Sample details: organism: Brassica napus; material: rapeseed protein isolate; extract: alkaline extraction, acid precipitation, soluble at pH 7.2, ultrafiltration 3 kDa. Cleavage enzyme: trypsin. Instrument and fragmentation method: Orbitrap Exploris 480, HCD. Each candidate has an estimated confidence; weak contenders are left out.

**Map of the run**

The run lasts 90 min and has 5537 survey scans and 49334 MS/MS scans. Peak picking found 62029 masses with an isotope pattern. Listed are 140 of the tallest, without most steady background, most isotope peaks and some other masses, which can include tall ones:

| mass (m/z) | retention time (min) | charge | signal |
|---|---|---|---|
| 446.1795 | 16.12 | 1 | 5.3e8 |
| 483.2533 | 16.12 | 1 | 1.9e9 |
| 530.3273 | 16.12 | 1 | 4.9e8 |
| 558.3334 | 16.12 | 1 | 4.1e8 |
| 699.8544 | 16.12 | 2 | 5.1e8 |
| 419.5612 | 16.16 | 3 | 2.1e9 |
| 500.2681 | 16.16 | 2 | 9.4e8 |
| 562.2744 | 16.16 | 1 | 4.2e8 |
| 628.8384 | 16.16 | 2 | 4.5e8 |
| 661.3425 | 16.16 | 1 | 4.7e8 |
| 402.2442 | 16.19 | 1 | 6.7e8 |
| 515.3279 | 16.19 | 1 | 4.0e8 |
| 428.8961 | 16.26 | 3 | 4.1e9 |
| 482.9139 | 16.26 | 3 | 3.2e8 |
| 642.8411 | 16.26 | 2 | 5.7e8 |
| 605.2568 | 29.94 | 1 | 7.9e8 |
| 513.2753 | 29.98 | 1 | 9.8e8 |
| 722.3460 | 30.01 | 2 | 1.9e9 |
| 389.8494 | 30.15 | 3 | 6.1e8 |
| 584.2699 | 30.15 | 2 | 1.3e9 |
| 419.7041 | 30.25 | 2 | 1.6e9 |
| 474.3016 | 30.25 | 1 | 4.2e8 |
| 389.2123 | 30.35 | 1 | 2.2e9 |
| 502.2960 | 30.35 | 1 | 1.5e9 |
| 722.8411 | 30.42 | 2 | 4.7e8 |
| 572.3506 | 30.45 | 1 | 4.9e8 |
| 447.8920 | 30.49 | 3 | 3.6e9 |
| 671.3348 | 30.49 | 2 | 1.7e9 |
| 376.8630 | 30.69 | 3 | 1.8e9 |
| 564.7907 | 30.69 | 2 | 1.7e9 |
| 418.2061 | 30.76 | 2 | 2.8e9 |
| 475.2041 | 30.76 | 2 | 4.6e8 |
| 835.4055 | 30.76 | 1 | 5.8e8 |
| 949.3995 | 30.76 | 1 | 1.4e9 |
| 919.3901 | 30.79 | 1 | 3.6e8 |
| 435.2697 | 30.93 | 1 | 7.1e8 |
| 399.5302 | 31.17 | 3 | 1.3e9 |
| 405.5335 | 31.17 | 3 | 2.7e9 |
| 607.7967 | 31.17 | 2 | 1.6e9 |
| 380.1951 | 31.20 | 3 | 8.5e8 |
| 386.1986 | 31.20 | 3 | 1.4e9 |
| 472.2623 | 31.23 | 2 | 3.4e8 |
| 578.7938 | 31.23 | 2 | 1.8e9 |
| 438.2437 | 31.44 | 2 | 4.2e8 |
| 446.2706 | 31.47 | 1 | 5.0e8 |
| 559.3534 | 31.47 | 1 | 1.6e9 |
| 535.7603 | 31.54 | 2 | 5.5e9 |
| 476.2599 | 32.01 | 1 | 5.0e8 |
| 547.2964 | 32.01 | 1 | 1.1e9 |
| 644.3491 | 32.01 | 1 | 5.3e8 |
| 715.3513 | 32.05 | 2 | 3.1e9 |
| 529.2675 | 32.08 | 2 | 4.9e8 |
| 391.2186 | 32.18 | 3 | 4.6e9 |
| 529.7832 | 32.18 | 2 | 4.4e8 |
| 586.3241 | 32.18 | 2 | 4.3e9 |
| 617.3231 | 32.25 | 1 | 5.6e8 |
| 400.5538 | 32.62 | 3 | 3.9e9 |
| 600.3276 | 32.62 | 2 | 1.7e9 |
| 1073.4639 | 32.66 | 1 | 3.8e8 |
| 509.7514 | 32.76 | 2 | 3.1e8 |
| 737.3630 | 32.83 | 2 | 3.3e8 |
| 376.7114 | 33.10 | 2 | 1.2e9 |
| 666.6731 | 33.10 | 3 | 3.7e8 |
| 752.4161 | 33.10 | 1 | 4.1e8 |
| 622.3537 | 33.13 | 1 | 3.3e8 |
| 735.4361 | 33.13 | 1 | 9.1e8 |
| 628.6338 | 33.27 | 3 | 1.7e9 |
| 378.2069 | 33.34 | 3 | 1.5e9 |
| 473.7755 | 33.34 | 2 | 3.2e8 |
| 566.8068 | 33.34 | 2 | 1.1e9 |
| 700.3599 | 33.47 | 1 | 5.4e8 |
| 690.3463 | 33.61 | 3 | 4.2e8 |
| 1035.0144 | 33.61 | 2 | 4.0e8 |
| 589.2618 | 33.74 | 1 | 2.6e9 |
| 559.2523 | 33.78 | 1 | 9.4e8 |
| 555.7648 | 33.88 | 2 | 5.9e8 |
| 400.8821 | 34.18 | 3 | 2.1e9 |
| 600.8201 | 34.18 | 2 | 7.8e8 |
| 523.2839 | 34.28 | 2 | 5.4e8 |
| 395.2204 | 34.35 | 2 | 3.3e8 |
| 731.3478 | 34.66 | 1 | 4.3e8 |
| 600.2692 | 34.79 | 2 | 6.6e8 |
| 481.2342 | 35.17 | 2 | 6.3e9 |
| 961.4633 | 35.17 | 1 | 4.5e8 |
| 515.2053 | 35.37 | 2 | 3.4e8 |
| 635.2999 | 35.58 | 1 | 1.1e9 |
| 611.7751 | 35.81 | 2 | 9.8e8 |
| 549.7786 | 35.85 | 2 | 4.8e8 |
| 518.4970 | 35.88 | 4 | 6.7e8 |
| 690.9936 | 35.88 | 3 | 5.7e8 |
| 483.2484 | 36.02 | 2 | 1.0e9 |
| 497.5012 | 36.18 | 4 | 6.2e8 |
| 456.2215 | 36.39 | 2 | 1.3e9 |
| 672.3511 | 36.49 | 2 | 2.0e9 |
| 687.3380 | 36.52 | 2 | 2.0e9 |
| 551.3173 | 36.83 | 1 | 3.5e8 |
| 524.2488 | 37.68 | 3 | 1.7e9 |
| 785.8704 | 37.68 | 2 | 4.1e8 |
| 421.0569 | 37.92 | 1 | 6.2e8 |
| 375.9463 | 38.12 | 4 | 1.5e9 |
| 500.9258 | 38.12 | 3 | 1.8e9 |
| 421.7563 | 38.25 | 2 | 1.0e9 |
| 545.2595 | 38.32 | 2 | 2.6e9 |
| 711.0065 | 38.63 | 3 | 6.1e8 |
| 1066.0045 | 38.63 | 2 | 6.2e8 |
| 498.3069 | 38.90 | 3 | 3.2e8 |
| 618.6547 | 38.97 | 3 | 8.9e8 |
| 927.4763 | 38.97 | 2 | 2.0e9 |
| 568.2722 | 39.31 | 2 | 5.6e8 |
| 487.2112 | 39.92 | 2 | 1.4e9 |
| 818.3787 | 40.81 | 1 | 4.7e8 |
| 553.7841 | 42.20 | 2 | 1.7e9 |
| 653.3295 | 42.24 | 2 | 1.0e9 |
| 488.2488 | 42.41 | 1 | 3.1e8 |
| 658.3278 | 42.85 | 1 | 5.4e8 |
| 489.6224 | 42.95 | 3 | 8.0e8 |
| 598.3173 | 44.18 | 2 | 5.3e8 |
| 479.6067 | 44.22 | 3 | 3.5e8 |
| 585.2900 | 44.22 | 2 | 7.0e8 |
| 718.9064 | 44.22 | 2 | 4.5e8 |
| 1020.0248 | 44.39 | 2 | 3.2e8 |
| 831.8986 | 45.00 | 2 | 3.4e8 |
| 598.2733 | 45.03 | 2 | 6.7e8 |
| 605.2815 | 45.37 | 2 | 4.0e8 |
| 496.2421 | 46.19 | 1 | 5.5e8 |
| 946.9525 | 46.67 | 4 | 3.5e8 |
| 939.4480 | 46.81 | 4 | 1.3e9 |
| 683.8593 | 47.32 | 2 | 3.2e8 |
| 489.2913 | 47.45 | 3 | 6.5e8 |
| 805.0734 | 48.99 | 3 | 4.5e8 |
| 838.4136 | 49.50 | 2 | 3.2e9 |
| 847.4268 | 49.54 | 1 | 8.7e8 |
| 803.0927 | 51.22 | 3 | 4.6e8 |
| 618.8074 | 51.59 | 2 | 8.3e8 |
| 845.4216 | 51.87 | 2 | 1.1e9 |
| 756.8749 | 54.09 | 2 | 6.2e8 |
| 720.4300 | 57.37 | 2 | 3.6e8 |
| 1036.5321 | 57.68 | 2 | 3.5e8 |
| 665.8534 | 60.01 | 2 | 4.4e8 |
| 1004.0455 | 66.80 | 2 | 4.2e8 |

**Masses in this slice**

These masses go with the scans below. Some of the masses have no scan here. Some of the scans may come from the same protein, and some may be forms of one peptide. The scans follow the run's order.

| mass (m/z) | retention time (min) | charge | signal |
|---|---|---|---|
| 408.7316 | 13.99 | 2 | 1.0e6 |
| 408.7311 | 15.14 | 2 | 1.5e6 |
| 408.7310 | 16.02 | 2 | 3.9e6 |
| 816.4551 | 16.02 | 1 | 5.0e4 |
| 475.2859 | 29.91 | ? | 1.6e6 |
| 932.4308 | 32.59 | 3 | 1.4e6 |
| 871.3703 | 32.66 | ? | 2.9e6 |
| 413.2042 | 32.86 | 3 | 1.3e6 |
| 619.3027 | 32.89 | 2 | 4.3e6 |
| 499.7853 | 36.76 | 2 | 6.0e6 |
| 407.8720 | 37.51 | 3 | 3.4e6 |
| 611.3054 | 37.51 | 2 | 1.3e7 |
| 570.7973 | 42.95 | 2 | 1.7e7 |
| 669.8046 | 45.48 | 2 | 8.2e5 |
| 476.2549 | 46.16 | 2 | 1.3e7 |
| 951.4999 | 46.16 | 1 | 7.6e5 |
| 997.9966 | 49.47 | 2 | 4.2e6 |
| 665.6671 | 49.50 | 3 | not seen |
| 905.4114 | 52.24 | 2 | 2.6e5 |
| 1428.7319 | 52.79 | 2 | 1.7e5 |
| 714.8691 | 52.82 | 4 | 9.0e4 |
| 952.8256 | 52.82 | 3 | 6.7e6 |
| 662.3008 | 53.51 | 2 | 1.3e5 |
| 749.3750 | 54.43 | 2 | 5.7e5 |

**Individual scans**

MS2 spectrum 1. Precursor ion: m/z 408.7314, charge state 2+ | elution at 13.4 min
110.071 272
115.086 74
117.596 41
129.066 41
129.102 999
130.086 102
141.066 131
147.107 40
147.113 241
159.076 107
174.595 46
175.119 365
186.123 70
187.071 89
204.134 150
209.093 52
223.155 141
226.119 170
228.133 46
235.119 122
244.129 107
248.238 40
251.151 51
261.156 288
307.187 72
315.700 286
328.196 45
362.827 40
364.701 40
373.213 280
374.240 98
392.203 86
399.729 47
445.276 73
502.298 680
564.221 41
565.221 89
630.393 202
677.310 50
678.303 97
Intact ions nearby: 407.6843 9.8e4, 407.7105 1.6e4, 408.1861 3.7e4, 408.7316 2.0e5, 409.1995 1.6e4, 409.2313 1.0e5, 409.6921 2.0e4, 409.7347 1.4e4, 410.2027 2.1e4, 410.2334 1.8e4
Best hit: ADKGALGGK (strong, 90%)
Identified fragments:
129.066,int GA
129.102,y1-H2O
130.086,y1-NH3
147.113,y1
159.076,a2
186.123,y2-H2O
187.071,b2
204.134,y2
228.133,int LGG
244.129,y3-NH3
261.156,y3
307.187,y7-NH3 2+
315.700,y7 2+
364.701,y8-NH3 2+
373.213,y8 2+
374.240,y4
399.729,precursor-H2O 2+
445.276,y5
502.298,y6
630.393,y7

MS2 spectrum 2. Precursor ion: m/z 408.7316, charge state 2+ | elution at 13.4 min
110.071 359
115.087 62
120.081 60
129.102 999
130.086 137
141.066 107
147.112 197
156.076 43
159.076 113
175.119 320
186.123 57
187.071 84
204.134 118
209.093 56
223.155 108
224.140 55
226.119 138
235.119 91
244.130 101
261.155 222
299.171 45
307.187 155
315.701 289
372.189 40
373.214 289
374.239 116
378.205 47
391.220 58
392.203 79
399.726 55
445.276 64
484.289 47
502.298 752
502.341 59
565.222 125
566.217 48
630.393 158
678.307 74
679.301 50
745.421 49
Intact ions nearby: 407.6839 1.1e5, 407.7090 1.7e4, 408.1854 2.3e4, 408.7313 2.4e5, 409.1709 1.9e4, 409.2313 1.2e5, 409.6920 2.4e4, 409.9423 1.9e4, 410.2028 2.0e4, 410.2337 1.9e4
Same precursor as scan 1 and at about the same time. The peaks in common include that scan's y2, y3, y4, y5, y6, y7, y7 2+ and y8 2+.
Best hit: ADKGALGGK (strong, 90%)
Identified fragments:
129.102,y1-H2O
130.086,y1-NH3
147.112,y1
159.076,a2
186.123,y2-H2O
187.071,b2
204.134,y2
244.130,y3-NH3
261.155,y3
299.171,int GALG
307.187,y7-NH3 2+
315.701,y7 2+
372.189,b4
373.214,y8 2+
374.239,y4
399.726,precursor-H2O 2+
445.276,y5
502.298,y6
630.393,y7
745.421,y8

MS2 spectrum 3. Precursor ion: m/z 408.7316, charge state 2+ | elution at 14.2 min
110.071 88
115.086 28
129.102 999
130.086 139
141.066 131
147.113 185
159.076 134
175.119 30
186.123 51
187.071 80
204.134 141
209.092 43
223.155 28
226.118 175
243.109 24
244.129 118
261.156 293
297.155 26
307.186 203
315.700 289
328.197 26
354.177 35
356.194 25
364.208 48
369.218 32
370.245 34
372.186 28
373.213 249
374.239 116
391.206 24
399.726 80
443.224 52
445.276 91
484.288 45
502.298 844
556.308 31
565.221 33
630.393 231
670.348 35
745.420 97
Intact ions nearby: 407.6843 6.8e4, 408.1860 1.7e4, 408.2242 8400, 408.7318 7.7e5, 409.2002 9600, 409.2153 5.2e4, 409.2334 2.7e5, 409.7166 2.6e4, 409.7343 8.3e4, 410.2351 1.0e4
The same precursor as scan 2. Recurring here: that scan's y3, y4, y5, y6, y7, y7 2+, y8 and y8 2+.
Best hit: ADKGALGGK (strong, 90%)
Identified fragments:
129.102,y1-H2O
130.086,y1-NH3
147.113,y1
159.076,a2
186.123,y2-H2O
187.071,b2
204.134,y2
244.129,y3-NH3
261.156,y3
297.155,b3-H2O
307.186,y7-NH3 2+
315.700,y7 2+
354.177,b4-H2O
364.208,y8-H2O 2+
370.245,int KGAL
372.186,b4
373.213,y8 2+
374.239,y4
399.726,precursor-H2O 2+
443.224,b5
445.276,y5
502.298,y6
556.308,b6
630.393,y7
670.348,b8
745.420,y8

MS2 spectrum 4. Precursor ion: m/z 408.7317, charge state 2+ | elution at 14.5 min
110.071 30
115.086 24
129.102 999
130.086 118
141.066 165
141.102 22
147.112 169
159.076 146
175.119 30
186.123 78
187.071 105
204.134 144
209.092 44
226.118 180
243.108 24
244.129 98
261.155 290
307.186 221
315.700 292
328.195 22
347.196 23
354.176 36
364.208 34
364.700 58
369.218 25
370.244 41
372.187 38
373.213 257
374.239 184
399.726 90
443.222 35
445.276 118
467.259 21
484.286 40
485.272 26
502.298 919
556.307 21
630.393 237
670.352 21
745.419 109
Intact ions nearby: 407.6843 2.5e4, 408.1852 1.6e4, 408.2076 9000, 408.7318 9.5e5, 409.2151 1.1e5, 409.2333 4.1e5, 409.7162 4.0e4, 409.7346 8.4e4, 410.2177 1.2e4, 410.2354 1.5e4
Same precursor as scan 2. Recurring here: scan 2's y3, y4, y5, y6, y7, y7 2+, y8 and y8 2+.
Best hit: ADKGALGGK (strong, 90%)
Identified fragments:
129.102,y1-H2O
130.086,y1-NH3
147.112,y1
159.076,a2
186.123,y2-H2O
187.071,b2
204.134,y2
244.129,y3-NH3
261.155,y3
307.186,y7-NH3 2+
315.700,y7 2+
354.176,b4-H2O
364.208,y8-H2O 2+
364.700,y8-NH3 2+
370.244,int KGAL
372.187,b4
373.213,y8 2+
374.239,y4
399.726,precursor-H2O 2+
443.222,b5
445.276,y5
485.272,y6-NH3
502.298,y6
556.307,b6
630.393,y7
670.352,b8
745.419,y8

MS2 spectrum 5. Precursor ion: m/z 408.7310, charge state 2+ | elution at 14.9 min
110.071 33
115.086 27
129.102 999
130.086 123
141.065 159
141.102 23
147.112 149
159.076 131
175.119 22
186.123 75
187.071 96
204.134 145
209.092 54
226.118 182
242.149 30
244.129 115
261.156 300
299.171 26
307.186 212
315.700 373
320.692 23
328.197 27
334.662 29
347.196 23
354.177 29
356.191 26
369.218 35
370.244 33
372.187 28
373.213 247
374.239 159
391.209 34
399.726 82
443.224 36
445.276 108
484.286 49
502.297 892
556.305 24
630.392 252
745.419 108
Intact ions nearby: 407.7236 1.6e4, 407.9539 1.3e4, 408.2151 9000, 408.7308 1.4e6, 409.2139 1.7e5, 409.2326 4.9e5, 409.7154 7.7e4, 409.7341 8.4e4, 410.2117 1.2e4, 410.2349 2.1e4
The same precursor as scan 1, but 2 min later. Shared peaks include scan 1's y2, y3, y4, y5, y6, y7, y7 2+ and y8 2+.
Best hit: ADKGALGGK (strong, 90%)
Identified fragments:
129.102,y1-H2O
130.086,y1-NH3
147.112,y1
159.076,a2
186.123,y2-H2O
187.071,b2
204.134,y2
242.149,int GAL
244.129,y3-NH3
261.156,y3
299.171,int GALG
307.186,y7-NH3 2+
315.700,y7 2+
354.177,b4-H2O
370.244,int KGAL
372.187,b4
373.213,y8 2+
374.239,y4
399.726,precursor-H2O 2+
443.224,b5
445.276,y5
502.297,y6
556.305,b6
630.392,y7
745.419,y8

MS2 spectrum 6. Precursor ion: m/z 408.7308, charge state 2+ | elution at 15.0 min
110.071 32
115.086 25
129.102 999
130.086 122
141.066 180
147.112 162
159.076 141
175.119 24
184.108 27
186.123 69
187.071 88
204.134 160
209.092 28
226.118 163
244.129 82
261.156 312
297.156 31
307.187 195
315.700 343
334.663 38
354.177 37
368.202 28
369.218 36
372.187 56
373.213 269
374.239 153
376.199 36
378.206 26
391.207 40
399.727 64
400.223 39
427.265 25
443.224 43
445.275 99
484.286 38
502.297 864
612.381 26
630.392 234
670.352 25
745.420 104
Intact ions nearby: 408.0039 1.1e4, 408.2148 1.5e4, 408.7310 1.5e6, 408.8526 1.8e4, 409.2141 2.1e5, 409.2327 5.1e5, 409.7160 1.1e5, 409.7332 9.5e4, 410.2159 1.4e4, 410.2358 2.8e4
The same precursor as scan 5 and at about the same time. Shared peaks include that scan's y3, y4, y5, y6, y7, y7 2+, y8 and y8 2+.
Best hit: ADKGALGGK (strong, 90%)
Identified fragments:
129.102,y1-H2O
130.086,y1-NH3
147.112,y1
159.076,a2
186.123,y2-H2O
187.071,b2
204.134,y2
244.129,y3-NH3
261.156,y3
297.156,b3-H2O
307.187,y7-NH3 2+
315.700,y7 2+
354.177,b4-H2O
372.187,b4
373.213,y8 2+
374.239,y4
399.727,precursor-H2O 2+
443.224,b5
445.275,y5
502.297,y6
630.392,y7
670.352,b8
745.420,y8

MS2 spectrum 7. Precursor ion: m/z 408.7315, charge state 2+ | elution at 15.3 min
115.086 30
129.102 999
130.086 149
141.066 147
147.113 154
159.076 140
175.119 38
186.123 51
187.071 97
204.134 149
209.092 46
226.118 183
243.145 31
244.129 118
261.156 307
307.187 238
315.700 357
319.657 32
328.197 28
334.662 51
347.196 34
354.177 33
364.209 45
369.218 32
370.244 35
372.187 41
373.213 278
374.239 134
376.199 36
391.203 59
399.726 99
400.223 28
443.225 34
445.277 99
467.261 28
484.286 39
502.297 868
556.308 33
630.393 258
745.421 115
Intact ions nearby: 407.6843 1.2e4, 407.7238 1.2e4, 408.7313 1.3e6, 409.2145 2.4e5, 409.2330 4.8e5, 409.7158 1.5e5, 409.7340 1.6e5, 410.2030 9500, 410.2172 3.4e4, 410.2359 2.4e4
The same precursor as scan 1, but 2 min later. The peaks in common include scan 1's y2, y3, y4, y5, y6, y7, y7 2+ and y8 2+.
Best hit: ADKGALGGK (strong, 90%)
Identified fragments:
129.102,y1-H2O
130.086,y1-NH3
147.113,y1
159.076,a2
186.123,y2-H2O
187.071,b2
204.134,y2
243.145,y3-H2O
244.129,y3-NH3
261.156,y3
307.187,y7-NH3 2+
315.700,y7 2+
354.177,b4-H2O
364.209,y8-H2O 2+
370.244,int KGAL
372.187,b4
373.213,y8 2+
374.239,y4
399.726,precursor-H2O 2+
400.223,precursor-NH3 2+
443.225,b5
445.277,y5
502.297,y6
556.308,b6
630.393,y7
745.421,y8

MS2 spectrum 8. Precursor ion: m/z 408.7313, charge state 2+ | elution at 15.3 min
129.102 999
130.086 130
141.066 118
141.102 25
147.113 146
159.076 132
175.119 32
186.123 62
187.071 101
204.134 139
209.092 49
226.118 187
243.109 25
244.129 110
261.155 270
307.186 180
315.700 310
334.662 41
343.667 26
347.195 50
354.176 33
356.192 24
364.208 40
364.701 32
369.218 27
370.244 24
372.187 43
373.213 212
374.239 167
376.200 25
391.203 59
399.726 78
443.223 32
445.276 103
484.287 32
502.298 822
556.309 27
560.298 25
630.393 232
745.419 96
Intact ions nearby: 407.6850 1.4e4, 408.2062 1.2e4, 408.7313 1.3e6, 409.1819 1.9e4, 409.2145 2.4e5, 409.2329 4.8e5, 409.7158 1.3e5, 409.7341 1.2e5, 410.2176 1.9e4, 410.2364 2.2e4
The same precursor as scan 1, but 2 min later. Shared peaks include scan 1's y2, y3, y4, y5, y6, y7, y7 2+ and y8 2+.
Best hit: ADKGALGGK (strong, 90%)
Identified fragments:
129.102,y1-H2O
130.086,y1-NH3
147.113,y1
159.076,a2
186.123,y2-H2O
187.071,b2
204.134,y2
244.129,y3-NH3
261.155,y3
307.186,y7-NH3 2+
315.700,y7 2+
354.176,b4-H2O
364.208,y8-H2O 2+
364.701,y8-NH3 2+
370.244,int KGAL
372.187,b4
373.213,y8 2+
374.239,y4
399.726,precursor-H2O 2+
443.223,b5
445.276,y5
502.298,y6
556.309,b6
630.393,y7
745.419,y8

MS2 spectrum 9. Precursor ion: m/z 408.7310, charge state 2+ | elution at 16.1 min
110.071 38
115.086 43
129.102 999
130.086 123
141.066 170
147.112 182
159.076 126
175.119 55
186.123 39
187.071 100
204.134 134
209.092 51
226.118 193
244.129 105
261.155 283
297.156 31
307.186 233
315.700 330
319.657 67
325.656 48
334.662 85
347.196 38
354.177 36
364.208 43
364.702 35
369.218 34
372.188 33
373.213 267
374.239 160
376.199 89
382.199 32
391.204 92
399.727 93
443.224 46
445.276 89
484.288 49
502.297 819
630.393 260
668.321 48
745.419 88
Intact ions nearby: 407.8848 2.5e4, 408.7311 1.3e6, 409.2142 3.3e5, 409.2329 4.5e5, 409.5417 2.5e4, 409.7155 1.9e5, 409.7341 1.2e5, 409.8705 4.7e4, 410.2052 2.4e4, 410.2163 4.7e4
The same precursor as scan 5. Recurring here: scan 5's y3, y4, y5, y6, y7, y7 2+, y8 and y8 2+.
Best hit: ADKGALGGK (strong, 90%)
Identified fragments:
129.102,y1-H2O
130.086,y1-NH3
147.112,y1
159.076,a2
186.123,y2-H2O
187.071,b2
204.134,y2
244.129,y3-NH3
261.155,y3
297.156,b3-H2O
307.186,y7-NH3 2+
315.700,y7 2+
354.177,b4-H2O
364.208,y8-H2O 2+
364.702,y8-NH3 2+
372.188,b4
373.213,y8 2+
374.239,y4
399.727,precursor-H2O 2+
443.224,b5
445.276,y5
502.297,y6
630.393,y7
745.419,y8

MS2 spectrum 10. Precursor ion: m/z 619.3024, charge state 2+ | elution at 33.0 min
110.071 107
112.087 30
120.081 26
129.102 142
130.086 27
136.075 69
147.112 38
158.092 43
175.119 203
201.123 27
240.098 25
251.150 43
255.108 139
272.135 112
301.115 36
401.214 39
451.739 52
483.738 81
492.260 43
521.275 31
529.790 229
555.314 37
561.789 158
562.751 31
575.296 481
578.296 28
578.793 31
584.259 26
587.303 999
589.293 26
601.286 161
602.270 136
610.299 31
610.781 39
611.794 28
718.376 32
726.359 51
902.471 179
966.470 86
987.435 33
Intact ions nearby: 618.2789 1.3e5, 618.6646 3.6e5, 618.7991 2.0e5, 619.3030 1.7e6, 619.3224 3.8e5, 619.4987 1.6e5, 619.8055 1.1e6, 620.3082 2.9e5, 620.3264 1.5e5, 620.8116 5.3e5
Best hit: DRPPM(ox)SYSLR (strong, 90%)
From: hypothetical protein (DARMORV10_A03P41720.1, A0A816VQX0)
Identified fragments:
112.087,immonium R-NH3
136.075,immonium Y
158.092,y1-NH3
175.119,y1
255.108,b2-NH3
272.135,b2
451.739,y8-CH4SO 2+
483.738,y8 2+
521.275,y4-NH3
529.790,y9-CH4SO 2+
561.789,y9 2+
587.303,precursor-CH4SO 2+
610.299,precursor-H2O 2+
902.471,y8-CH4SO
966.470,y8

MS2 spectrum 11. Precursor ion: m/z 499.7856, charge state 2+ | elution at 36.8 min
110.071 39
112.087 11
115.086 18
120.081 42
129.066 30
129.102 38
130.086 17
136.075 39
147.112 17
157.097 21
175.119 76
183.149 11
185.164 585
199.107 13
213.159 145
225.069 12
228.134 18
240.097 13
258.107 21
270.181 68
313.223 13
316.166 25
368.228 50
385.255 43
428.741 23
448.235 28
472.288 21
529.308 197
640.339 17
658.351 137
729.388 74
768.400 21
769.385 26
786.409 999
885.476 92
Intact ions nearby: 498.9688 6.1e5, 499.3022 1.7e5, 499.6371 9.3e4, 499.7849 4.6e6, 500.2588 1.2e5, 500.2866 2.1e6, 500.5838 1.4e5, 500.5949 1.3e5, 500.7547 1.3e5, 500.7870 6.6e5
Best hit: LVGAEGSPIR (very strong, 99%)
From: hypothetical protein (DARMORV10_C01P03680.1, A0A816R388)
Identified fragments:
112.087,immonium R-NH3
129.066,int GA
129.102,int VG-CO
157.097,int VG
175.119,y1
185.164,a2
213.159,b2
228.134,int VGA
240.097,int GAE-H2O
258.107,int GAE
270.181,b3
368.228,y3-NH3
385.255,y3
472.288,y4
529.308,y5
640.339,y6-H2O
658.351,y6
729.388,y7
768.400,y8-H2O
769.385,y8-NH3
786.409,y8
885.476,y9

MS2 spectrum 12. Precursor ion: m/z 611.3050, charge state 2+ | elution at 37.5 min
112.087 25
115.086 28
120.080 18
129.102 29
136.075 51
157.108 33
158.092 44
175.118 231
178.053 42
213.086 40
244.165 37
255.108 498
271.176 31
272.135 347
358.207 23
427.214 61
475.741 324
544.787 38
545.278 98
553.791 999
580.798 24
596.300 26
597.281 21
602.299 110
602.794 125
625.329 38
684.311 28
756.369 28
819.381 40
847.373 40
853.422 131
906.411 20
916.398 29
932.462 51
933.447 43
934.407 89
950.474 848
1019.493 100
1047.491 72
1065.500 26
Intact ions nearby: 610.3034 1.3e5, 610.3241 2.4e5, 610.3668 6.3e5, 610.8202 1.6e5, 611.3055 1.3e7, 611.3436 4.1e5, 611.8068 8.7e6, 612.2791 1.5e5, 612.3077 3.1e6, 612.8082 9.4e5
Relative to scan 10, this peptide measures about 15.99 Da lighter. Recurring here: scan 10's b2 and y1. Shifted by that mass, divided by the ion's charge: scan 10's y8 to 950.474, y8 2+ to 475.741, y9 2+ to 553.791.
Best hit: DRPPMSYSLR (very strong, 99%)
From: hypothetical protein (DARMORV10_A03P41720.1, A0A816VQX0)
Identified fragments:
112.087,immonium R-NH3
136.075,immonium Y
157.108,y1-H2O
158.092,y1-NH3
175.118,y1
255.108,b2-NH3
271.176,y2-NH3
272.135,b2
358.207,y3-NH3
427.214,y7 2+
475.741,y8 2+
544.787,y9-H2O 2+
545.278,y9-NH3 2+
553.791,y9 2+
597.281,b5
602.299,precursor-H2O 2+
602.794,precursor-NH3 2+
625.329,y5
684.311,b6
756.369,y6
819.381,a7
847.373,b7
853.422,y7
906.411,a8
916.398,b8-H2O
932.462,y8-H2O
933.447,y8-NH3
934.407,b8
950.474,y8
1019.493,a9
1047.491,b9

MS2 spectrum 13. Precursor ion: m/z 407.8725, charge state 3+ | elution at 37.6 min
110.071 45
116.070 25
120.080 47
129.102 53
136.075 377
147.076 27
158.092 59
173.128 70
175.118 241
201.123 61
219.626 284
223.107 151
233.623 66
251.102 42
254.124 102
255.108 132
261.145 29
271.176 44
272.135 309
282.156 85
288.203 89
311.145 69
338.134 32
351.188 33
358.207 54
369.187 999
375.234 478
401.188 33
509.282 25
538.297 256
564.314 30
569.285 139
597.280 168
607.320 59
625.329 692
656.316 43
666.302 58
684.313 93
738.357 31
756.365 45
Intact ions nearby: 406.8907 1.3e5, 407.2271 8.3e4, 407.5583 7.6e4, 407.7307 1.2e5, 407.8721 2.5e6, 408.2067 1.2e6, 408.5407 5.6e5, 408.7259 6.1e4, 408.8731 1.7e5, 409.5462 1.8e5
The same neutral mass as scan 12, at another charge and at about the same time. Recurring here: that scan's b2, b5, b6, y1, y5 and y6.
Best hit: DRPPMSYSLR (very strong, 99%)
From: hypothetical protein (DARMORV10_A03P41720.1, A0A816VQX0)
Identified fragments:
136.075,immonium Y
158.092,y1-NH3
173.128,int SL-CO
175.118,y1
201.123,int SL
223.107,int SY-CO
233.623,b4 2+
251.102,int SY
254.124,b2-H2O
255.108,b2-NH3
271.176,y2-NH3
272.135,b2
288.203,y2
338.134,int SYS
358.207,y3-NH3
369.187,b3
375.234,y3
538.297,y4
569.285,a5
597.280,b5
607.320,y5-H2O
625.329,y5
656.316,a6
666.302,b6-H2O
684.313,b6
738.357,y6-H2O
756.365,y6

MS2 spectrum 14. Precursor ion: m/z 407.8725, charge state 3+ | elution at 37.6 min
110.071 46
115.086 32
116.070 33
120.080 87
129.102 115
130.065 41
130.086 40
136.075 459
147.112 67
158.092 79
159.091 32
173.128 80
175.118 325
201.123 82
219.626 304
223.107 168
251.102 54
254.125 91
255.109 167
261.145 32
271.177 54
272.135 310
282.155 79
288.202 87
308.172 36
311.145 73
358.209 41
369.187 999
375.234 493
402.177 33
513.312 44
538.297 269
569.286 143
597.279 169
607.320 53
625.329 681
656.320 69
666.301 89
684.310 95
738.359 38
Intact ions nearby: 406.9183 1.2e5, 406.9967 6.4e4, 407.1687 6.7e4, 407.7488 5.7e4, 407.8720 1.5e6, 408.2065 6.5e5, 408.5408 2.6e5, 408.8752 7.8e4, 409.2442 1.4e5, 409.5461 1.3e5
Same precursor as scan 13 and at about the same time. Recurring here: that scan's b3, b5, b6, y1, y2, y3, y4 and y5.
Best hit: DRPPMSYSLR (very strong, 99%)
From: hypothetical protein (DARMORV10_A03P41720.1, A0A816VQX0)
Identified fragments:
136.075,immonium Y
158.092,y1-NH3
173.128,int SL-CO
175.118,y1
201.123,int SL
223.107,int SY-CO
251.102,int SY
254.125,b2-H2O
255.109,b2-NH3
271.177,y2-NH3
272.135,b2
288.202,y2
358.209,y3-NH3
369.187,b3
375.234,y3
538.297,y4
569.286,a5
597.279,b5
607.320,y5-H2O
625.329,y5
656.320,a6
666.301,b6-H2O
684.310,b6
738.359,y6-H2O

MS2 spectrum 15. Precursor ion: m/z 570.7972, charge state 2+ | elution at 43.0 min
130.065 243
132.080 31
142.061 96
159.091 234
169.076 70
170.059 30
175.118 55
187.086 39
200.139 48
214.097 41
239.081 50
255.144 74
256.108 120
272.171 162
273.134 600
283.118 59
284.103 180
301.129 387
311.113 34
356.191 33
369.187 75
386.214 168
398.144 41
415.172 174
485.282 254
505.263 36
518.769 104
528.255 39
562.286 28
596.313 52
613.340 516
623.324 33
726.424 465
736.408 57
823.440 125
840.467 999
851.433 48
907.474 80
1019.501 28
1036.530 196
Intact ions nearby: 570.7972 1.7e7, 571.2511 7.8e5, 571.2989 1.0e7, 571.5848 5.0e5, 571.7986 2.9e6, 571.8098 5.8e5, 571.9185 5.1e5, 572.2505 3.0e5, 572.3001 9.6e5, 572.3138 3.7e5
Best hit: NWNIQVNPR (very strong, 99%)
From: hypothetical protein (DARMORV10_A03P41720.1, A0A816VQX0)
Identified fragments:
159.091,immonium W
175.118,y1
255.144,y2-NH3
272.171,y2
273.134,a2
283.118,b2-H2O
284.103,b2-NH3
301.129,b2
356.191,int NIQ
369.187,y3-NH3
386.214,y3
398.144,b3-NH3
415.172,b3
485.282,y4
505.263,y8-NH3 2+
528.255,b4
562.286,precursor-NH3 2+
596.313,y5-NH3
613.340,y5
726.424,y6
823.440,y7-NH3
840.467,y7

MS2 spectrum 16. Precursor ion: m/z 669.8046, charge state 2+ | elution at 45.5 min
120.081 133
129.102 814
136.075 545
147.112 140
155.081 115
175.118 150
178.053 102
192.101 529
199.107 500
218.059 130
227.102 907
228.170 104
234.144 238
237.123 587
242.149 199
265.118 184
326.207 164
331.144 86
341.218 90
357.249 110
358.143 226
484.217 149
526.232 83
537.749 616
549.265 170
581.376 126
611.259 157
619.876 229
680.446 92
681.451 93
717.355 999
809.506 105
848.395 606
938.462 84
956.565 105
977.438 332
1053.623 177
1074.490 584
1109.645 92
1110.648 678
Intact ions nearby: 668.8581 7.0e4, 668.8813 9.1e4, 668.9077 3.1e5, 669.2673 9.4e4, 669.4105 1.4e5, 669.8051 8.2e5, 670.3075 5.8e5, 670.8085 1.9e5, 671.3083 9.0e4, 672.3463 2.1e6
Best hit: YTPEMPAWESK (very strong, 99%)
From: hypothetical protein (DARMORV10_C01P03680.1, A0A816R388)
Identified fragments:
129.102,y1-H2O
136.075,immonium Y
147.112,y1
199.107,int TP
227.102,int PE
234.144,y2
237.123,a2
265.118,b2
358.143,int PEM
484.217,int PAWE
526.232,int PEMPA
537.749,y9 2+
549.265,y4
717.355,y6
848.395,y7
977.438,y8
1074.490,y9

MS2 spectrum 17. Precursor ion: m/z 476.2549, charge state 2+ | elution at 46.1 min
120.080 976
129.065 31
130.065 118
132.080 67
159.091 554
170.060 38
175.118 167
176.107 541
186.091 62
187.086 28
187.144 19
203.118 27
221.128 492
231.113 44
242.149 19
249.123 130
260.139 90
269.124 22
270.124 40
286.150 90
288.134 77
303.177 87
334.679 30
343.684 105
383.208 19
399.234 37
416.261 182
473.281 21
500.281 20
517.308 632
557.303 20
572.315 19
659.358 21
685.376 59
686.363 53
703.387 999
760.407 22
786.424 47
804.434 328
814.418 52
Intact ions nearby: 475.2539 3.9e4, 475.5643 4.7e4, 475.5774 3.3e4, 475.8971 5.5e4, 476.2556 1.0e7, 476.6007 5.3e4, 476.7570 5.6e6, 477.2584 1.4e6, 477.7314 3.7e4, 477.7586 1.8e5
Best hit: FTWTIQR (very strong, 99%)
From: hypothetical protein (DARMORV10_A03P41720.1, A0A816VQX0)
Identified fragments:
120.080,immonium F
159.091,immonium W
175.118,y1
221.128,a2
231.113,b2-H2O
242.149,int IQ
249.123,b2
260.139,int TW-CO
270.124,int TW-H2O
286.150,y2-NH3
288.134,int TW
303.177,y2
343.684,y5-NH3 2+
399.234,y3-NH3
416.261,y3
500.281,y4-NH3
517.308,y4
685.376,y5-H2O
686.363,y5-NH3
703.387,y5
786.424,y6-H2O
804.434,y6

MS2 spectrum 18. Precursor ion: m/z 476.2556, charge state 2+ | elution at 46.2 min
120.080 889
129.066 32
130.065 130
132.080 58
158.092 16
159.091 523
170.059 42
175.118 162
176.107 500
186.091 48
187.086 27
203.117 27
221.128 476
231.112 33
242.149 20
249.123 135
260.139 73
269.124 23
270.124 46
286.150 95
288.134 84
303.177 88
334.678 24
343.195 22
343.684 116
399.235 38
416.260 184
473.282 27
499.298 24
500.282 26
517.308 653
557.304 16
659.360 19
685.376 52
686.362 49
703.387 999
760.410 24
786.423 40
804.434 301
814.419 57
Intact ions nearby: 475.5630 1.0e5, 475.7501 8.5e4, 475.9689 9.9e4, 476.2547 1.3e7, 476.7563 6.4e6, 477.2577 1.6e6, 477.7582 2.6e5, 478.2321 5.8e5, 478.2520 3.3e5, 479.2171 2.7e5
Same precursor as scan 17 and at about the same time. Shared peaks include that scan's b2, y1, y2, y3, y4, y5 and y6.
Best hit: FTWTIQR (very strong, 99%)
From: hypothetical protein (DARMORV10_A03P41720.1, A0A816VQX0)
Identified fragments:
120.080,immonium F
158.092,y1-NH3
159.091,immonium W
175.118,y1
221.128,a2
231.112,b2-H2O
242.149,int IQ
249.123,b2
260.139,int TW-CO
270.124,int TW-H2O
286.150,y2-NH3
288.134,int TW
303.177,y2
343.195,y5-H2O 2+
343.684,y5-NH3 2+
399.235,y3-NH3
416.260,y3
499.298,y4-H2O
500.282,y4-NH3
517.308,y4
685.376,y5-H2O
686.362,y5-NH3
703.387,y5
786.423,y6-H2O
804.434,y6

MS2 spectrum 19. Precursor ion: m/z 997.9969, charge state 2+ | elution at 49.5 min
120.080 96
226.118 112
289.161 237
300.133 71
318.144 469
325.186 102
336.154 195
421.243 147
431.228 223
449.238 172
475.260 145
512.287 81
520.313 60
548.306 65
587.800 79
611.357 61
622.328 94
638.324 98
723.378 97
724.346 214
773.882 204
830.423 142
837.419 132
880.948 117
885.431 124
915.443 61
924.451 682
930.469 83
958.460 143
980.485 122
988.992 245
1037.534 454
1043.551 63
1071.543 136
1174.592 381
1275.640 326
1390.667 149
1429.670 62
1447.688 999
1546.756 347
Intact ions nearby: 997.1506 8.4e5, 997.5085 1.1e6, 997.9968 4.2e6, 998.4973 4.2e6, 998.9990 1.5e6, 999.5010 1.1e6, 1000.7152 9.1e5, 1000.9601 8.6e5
Best hit: FSTLVGDTHLSNTFSVGGR (very strong, 99%)
From: hypothetical protein (DARMORV10_A03P41720.1, A0A816VQX0)
Identified fragments:
120.080,immonium F
289.161,y3
318.144,b3-H2O
336.154,b3
421.243,a4
431.228,b4-H2O
449.238,b4
475.260,y5
520.313,a5
548.306,b5
587.800,y11 2+
622.328,y6
638.324,y12 2+
723.378,y7
724.346,y14 2+
773.882,y15 2+
830.423,y16 2+
837.419,y8
880.948,y17 2+
924.451,y9
930.469,a9
958.460,b9
988.992,precursor-H2O 2+
1037.534,y10
1043.551,a10
1071.543,b10
1174.592,y11
1275.640,y12
1390.667,y13
1429.670,y14-H2O
1447.688,y14
1546.756,y15

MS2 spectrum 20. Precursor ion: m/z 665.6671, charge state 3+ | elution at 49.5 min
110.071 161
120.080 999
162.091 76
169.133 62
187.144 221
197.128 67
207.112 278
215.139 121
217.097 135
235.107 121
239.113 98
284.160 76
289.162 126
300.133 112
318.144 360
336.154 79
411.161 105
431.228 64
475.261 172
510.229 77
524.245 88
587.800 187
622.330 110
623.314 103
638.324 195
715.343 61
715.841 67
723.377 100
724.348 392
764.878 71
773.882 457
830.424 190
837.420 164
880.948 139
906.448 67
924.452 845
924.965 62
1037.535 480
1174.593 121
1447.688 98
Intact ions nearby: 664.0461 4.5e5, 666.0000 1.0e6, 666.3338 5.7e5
Same neutral mass as scan 19, in a different charge state and at about the same time. Shared peaks include that scan's y11, y11 2+, y12 2+, y14, y14 2+, y15 2+, y16 2+ and y17 2+.
Best hit: FSTLVGDTHLSNTFSVGGR (very strong, 99%)
From: hypothetical protein (DARMORV10_A03P41720.1, A0A816VQX0)
Identified fragments:
110.071,immonium H
120.080,immonium F
187.144,int TL-CO
197.128,int TL-H2O
207.112,a2
215.139,int TL
217.097,b2-H2O
235.107,b2
239.113,int TH
289.162,y3
318.144,b3-H2O
336.154,b3
411.161,int GDTH
431.228,b4-H2O
475.261,y5
587.800,y11 2+
622.330,y6
638.324,y12 2+
715.343,y14-H2O 2+
715.841,y14-NH3 2+
723.377,y7
724.348,y14 2+
764.878,y15-H2O 2+
773.882,y15 2+
830.424,y16 2+
837.420,y8
880.948,y17 2+
906.448,y9-H2O
924.452,y9
1037.535,y10
1174.593,y11
1447.688,y14

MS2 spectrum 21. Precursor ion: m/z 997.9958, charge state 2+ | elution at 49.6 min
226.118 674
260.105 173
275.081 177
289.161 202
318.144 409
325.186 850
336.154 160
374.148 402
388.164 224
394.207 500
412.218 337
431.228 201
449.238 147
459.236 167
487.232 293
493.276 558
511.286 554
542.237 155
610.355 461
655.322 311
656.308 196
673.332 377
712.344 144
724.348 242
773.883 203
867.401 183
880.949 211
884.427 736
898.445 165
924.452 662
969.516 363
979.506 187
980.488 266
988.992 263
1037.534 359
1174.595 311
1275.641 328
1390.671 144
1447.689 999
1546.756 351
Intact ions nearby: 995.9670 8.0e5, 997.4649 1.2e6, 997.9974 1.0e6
Same precursor as scan 19 and at about the same time. The peaks in common include that scan's y11, y12, y13, y14, y14 2+, y15, y15 2+ and y17 2+.
Best hit: FSTLVGDTHLSNTFSVGGR (very strong, 99%)
From: hypothetical protein (DARMORV10_A03P41720.1, A0A816VQX0)
Identified fragments:
289.161,y3
318.144,b3-H2O
336.154,b3
431.228,b4-H2O
449.238,b4
724.348,y14 2+
773.883,y15 2+
880.949,y17 2+
924.452,y9
988.992,precursor-H2O 2+
1037.534,y10
1174.595,y11
1275.641,y12
1390.671,y13
1447.689,y14
1546.756,y15

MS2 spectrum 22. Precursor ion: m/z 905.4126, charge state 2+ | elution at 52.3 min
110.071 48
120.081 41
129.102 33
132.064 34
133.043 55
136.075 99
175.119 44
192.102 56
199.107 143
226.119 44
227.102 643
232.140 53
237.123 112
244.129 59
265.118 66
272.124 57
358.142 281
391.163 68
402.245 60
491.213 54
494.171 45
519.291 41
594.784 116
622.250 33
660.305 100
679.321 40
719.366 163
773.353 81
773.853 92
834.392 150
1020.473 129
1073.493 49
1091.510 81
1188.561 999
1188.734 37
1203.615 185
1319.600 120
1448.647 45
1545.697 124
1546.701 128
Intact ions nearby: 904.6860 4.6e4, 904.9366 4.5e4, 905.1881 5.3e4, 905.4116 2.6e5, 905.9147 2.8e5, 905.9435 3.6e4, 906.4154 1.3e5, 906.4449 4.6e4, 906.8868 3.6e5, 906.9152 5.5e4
Best hit: YTPEMPAWDSTEGIGR (very strong, 99%)
From: a variant or close relative of hypothetical protein (DARMORV10_C01P03680.1, A0A816R388)
Identified fragments:
136.075,immonium Y
175.119,y1
199.107,int TP
227.102,int PE
232.140,y2
237.123,a2
265.118,b2
358.142,int PEM
402.245,y4
491.213,b4
594.784,y11 2+
622.250,b5
660.305,y12 2+
719.366,y7
773.353,y14 2+
773.853,y14 2+ M+1
834.392,y8
1020.473,y9
1073.493,y10-H2O
1091.510,y10
1188.561,y11
1319.600,y12
1448.647,y13
1545.697,y14
1546.701,y14 M+1

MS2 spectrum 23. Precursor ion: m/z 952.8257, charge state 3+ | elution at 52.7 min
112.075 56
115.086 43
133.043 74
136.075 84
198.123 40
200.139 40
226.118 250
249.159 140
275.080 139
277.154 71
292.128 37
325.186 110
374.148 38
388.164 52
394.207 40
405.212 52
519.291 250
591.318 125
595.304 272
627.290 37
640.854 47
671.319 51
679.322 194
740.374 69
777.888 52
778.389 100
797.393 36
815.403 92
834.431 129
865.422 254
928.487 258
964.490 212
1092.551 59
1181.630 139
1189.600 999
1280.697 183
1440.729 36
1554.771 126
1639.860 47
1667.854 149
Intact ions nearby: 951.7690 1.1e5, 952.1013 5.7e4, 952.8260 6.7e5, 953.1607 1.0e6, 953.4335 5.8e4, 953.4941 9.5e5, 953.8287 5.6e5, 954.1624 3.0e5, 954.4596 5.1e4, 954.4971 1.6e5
Best hit: IYQTATHLPRVC(cam)NIPQVSVC(cam)PFQK (moderate, 75%)
Identified fragments:
133.043,immonium C(cam)
136.075,immonium Y
198.123,int PQ-CO
226.118,int PQ
249.159,a2
275.080,int C(cam)N
277.154,b2
292.128,int YQ
325.186,int NIP
374.148,int VC(cam)N
388.164,int C(cam)NI
405.212,b3
519.291,y4
591.318,b10 2+
595.304,y10 2+
640.854,b11 2+
671.319,int PQVSVC(cam)
679.322,y5
777.888,b13 2+
778.389,y6
797.393,b7-H2O
815.403,b7
834.431,b14 2+
865.422,y7
928.487,b8
964.490,y8
1092.551,y9
1181.630,b10
1189.600,y10
1280.697,b11
1440.729,b12
1554.771,b13
1639.860,a14
1667.854,b14

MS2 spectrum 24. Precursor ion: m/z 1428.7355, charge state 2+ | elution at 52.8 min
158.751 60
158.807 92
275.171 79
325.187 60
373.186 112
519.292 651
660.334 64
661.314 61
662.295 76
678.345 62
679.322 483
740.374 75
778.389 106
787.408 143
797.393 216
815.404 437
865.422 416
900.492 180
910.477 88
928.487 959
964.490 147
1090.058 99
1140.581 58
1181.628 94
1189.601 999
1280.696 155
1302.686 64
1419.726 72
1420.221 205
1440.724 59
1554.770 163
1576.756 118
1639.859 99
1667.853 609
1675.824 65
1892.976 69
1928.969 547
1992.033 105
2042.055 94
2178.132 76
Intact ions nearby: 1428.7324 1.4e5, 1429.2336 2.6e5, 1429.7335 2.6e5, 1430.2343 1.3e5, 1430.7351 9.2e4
Best hit: IYQTATHLPRVC(cam)NIPQVSVC(cam)PFQK (moderate, 75%)
Identified fragments:
275.171,y2
325.187,int NIP
373.186,int PFQ
519.292,y4
660.334,b6-H2O
661.314,b6-NH3
662.295,y5-NH3
678.345,b6
679.322,y5
778.389,y6
787.408,a7
797.393,b7-H2O
815.404,b7
865.422,y7
900.492,a8
910.477,b8-H2O
928.487,b8
964.490,y8
1090.058,y18 2+
1140.581,y19 2+
1181.628,b10
1189.601,y10
1280.696,b11
1302.686,y11
1419.726,precursor-H2O 2+
1420.221,precursor-NH3 2+
1440.724,b12
1554.770,b13
1576.756,y13
1639.859,a14
1667.853,b14
1675.824,y14
1892.976,b16
1928.969,y16
1992.033,b17
2042.055,y17
2178.132,b19

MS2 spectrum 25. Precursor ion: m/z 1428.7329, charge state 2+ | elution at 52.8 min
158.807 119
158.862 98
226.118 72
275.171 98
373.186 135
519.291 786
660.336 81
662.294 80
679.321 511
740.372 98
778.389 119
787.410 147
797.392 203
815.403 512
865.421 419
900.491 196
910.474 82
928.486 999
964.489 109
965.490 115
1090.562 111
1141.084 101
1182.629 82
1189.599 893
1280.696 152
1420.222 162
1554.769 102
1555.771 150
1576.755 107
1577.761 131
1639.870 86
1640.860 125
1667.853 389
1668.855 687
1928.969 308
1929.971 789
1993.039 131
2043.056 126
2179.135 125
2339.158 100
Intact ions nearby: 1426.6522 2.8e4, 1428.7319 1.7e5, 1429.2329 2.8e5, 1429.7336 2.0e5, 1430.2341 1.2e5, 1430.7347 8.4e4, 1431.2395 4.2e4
Best hit: IYQTATHLPRVC(cam)NIPQVSVC(cam)PFQK (moderate, 75%)
Identified fragments:
226.118,int PQ
275.171,y2
373.186,int PFQ
519.291,y4
660.336,b6-H2O
662.294,y5-NH3
679.321,y5
778.389,y6
787.410,a7
797.392,b7-H2O
815.403,b7
865.421,y7
900.491,a8
910.474,b8-H2O
928.486,b8
964.489,y8
965.490,y8 M+1
1189.599,y10
1280.696,b11
1420.222,precursor-NH3 2+
1554.769,b13
1555.771,b13 M+1
1576.755,y13
1577.761,y13 M+1
1639.870,a14
1640.860,a14 M+1
1667.853,b14
1668.855,b14 M+1
1928.969,y16
2179.135,y18

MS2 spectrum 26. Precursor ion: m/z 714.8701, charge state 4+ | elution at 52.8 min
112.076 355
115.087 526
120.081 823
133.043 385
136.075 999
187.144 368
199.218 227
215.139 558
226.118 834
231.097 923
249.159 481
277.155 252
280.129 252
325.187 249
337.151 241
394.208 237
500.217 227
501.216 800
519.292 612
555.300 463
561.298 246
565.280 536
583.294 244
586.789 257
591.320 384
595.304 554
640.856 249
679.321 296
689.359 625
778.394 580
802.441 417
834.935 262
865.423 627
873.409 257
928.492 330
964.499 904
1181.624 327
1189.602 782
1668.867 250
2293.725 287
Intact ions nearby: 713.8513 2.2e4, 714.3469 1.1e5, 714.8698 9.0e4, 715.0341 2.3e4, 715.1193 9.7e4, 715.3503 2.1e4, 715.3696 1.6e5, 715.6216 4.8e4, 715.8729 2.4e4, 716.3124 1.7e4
Best hit: IYQTATHLPRVC(cam)NIPQVSVC(cam)PFQK (weak, 40%)
Identified fragments:
120.081,immonium F
133.043,immonium C(cam)
136.075,immonium Y
226.118,int PQ
249.159,a2
277.155,b2
325.187,int NIP
519.292,y4
586.789,y10-NH3 2+
591.320,b10 2+
595.304,y10 2+
640.856,b11 2+
679.321,y5
778.394,y6
865.423,y7
928.492,b8
964.499,y8
1181.624,b10
1189.602,y10

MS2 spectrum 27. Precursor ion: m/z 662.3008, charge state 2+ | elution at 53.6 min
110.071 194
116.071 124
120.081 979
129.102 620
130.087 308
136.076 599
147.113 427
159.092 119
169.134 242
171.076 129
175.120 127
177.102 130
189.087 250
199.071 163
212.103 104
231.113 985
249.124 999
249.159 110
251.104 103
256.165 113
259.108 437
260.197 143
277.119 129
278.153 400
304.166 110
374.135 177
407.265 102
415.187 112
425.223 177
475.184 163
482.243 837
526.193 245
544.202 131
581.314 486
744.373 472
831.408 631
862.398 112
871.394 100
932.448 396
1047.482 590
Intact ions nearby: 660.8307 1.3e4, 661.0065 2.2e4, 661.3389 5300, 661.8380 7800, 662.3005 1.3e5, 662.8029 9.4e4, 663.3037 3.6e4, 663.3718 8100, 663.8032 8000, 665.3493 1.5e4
Best hit: EFDTSYVGFMK (very strong, 99%)
From: hypothetical protein (DARMORV10_C01P03680.1, A0A816R388)
Identified fragments:
120.081,immonium F
129.102,y1-H2O
130.087,y1-NH3
136.076,immonium Y
147.113,y1
171.076,int TS-H2O
189.087,int TS
249.124,a2
251.104,int SY
259.108,b2-H2O
277.119,b2
278.153,y2
304.166,int VGF
374.135,b3-H2O
425.223,y3
475.184,b4-H2O
482.243,y4
581.314,y5
744.373,y6
831.408,y7
932.448,y8
1047.482,y9

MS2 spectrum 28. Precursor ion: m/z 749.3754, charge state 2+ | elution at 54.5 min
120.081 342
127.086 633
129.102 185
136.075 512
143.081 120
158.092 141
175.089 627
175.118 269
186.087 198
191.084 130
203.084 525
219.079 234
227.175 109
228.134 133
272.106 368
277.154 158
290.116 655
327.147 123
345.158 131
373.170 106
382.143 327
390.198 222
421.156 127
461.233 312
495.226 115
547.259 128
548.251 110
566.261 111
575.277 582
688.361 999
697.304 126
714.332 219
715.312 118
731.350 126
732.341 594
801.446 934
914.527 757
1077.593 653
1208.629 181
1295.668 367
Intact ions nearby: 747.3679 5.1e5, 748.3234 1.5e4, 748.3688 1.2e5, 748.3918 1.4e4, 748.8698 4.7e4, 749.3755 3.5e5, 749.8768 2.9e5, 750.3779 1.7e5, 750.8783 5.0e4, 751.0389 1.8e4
Best hit: AMSMYLILNANEK (very strong, 99%)
From: hypothetical protein (DARMORV10_A03P41720.1, A0A816VQX0)
Identified fragments:
129.102,y1-H2O
136.075,immonium Y
158.092,int NA-CO
175.089,a2
186.087,int NA
191.084,int MS-CO
203.084,b2
219.079,int MS
227.175,int LI
228.134,int LN
272.106,b3-H2O
277.154,int YL
290.116,b3
373.170,y3-NH3
382.143,int SMY
390.198,y3
421.156,b4
461.233,y4
495.226,int SMYL
575.277,y5
688.361,y6
697.304,b6
801.446,y7
914.527,y8
1077.593,y9
1208.629,y10
1295.668,y11

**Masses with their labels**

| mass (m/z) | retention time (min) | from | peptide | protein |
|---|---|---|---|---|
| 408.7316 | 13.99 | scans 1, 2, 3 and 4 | ADKGALGGK | - |
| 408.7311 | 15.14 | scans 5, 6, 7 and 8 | ADKGALGGK | - |
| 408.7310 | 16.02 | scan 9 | ADKGALGGK | - |
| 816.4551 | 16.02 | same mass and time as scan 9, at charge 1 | ADKGALGGK | - |
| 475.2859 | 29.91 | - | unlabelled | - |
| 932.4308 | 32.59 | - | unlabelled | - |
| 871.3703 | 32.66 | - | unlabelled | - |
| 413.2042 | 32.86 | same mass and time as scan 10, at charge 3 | DRPPM(ox)SYSLR | hypothetical protein (A0A816VQX0) |
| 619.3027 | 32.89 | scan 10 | DRPPM(ox)SYSLR | hypothetical protein (A0A816VQX0) |
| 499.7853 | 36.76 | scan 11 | LVGAEGSPIR | hypothetical protein (A0A816R388) |
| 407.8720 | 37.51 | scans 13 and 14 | DRPPMSYSLR | hypothetical protein (A0A816VQX0) |
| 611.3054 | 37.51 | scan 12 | DRPPMSYSLR | hypothetical protein (A0A816VQX0) |
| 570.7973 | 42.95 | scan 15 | NWNIQVNPR | hypothetical protein (A0A816VQX0) |
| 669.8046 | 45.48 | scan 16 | YTPEMPAWESK | hypothetical protein (A0A816R388) |
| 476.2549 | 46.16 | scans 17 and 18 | FTWTIQR | hypothetical protein (A0A816VQX0) |
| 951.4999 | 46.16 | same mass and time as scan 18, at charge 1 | FTWTIQR | hypothetical protein (A0A816VQX0) |
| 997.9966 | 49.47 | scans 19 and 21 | FSTLVGDTHLSNTFSVGGR | hypothetical protein (A0A816VQX0) |
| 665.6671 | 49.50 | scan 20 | FSTLVGDTHLSNTFSVGGR | hypothetical protein (A0A816VQX0) |
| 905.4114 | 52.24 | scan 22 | YTPEMPAWDSTEGIGR | a variant or close relative of hypothetical protein (A0A816R388) |
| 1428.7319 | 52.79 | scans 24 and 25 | IYQTATHLPRVC(cam)NIPQVSVC(cam)PFQK (uncertain) | - |
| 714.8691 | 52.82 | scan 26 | IYQTATHLPRVC(cam)NIPQVSVC(cam)PFQK (only a guess) | - |
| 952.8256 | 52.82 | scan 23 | IYQTATHLPRVC(cam)NIPQVSVC(cam)PFQK (uncertain) | - |
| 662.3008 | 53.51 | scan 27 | EFDTSYVGFMK | hypothetical protein (A0A816R388) |
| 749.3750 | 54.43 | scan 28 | AMSMYLILNANEK | hypothetical protein (A0A816VQX0) |

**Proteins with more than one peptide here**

- Scans 10, 12, 13, 14, 15, 17, 18, 19, 20, 21 and 28: 5 peptides of hypothetical protein (DARMORV10_A03P41720.1, A0A816VQX0). These scans cover residues 83-92, 244-278 and 287-299 of its 383 residues.
- Scans 11, 16, 22 and 27: 4 peptides of hypothetical protein (DARMORV10_C01P03680.1, A0A816R388) or of its close relatives.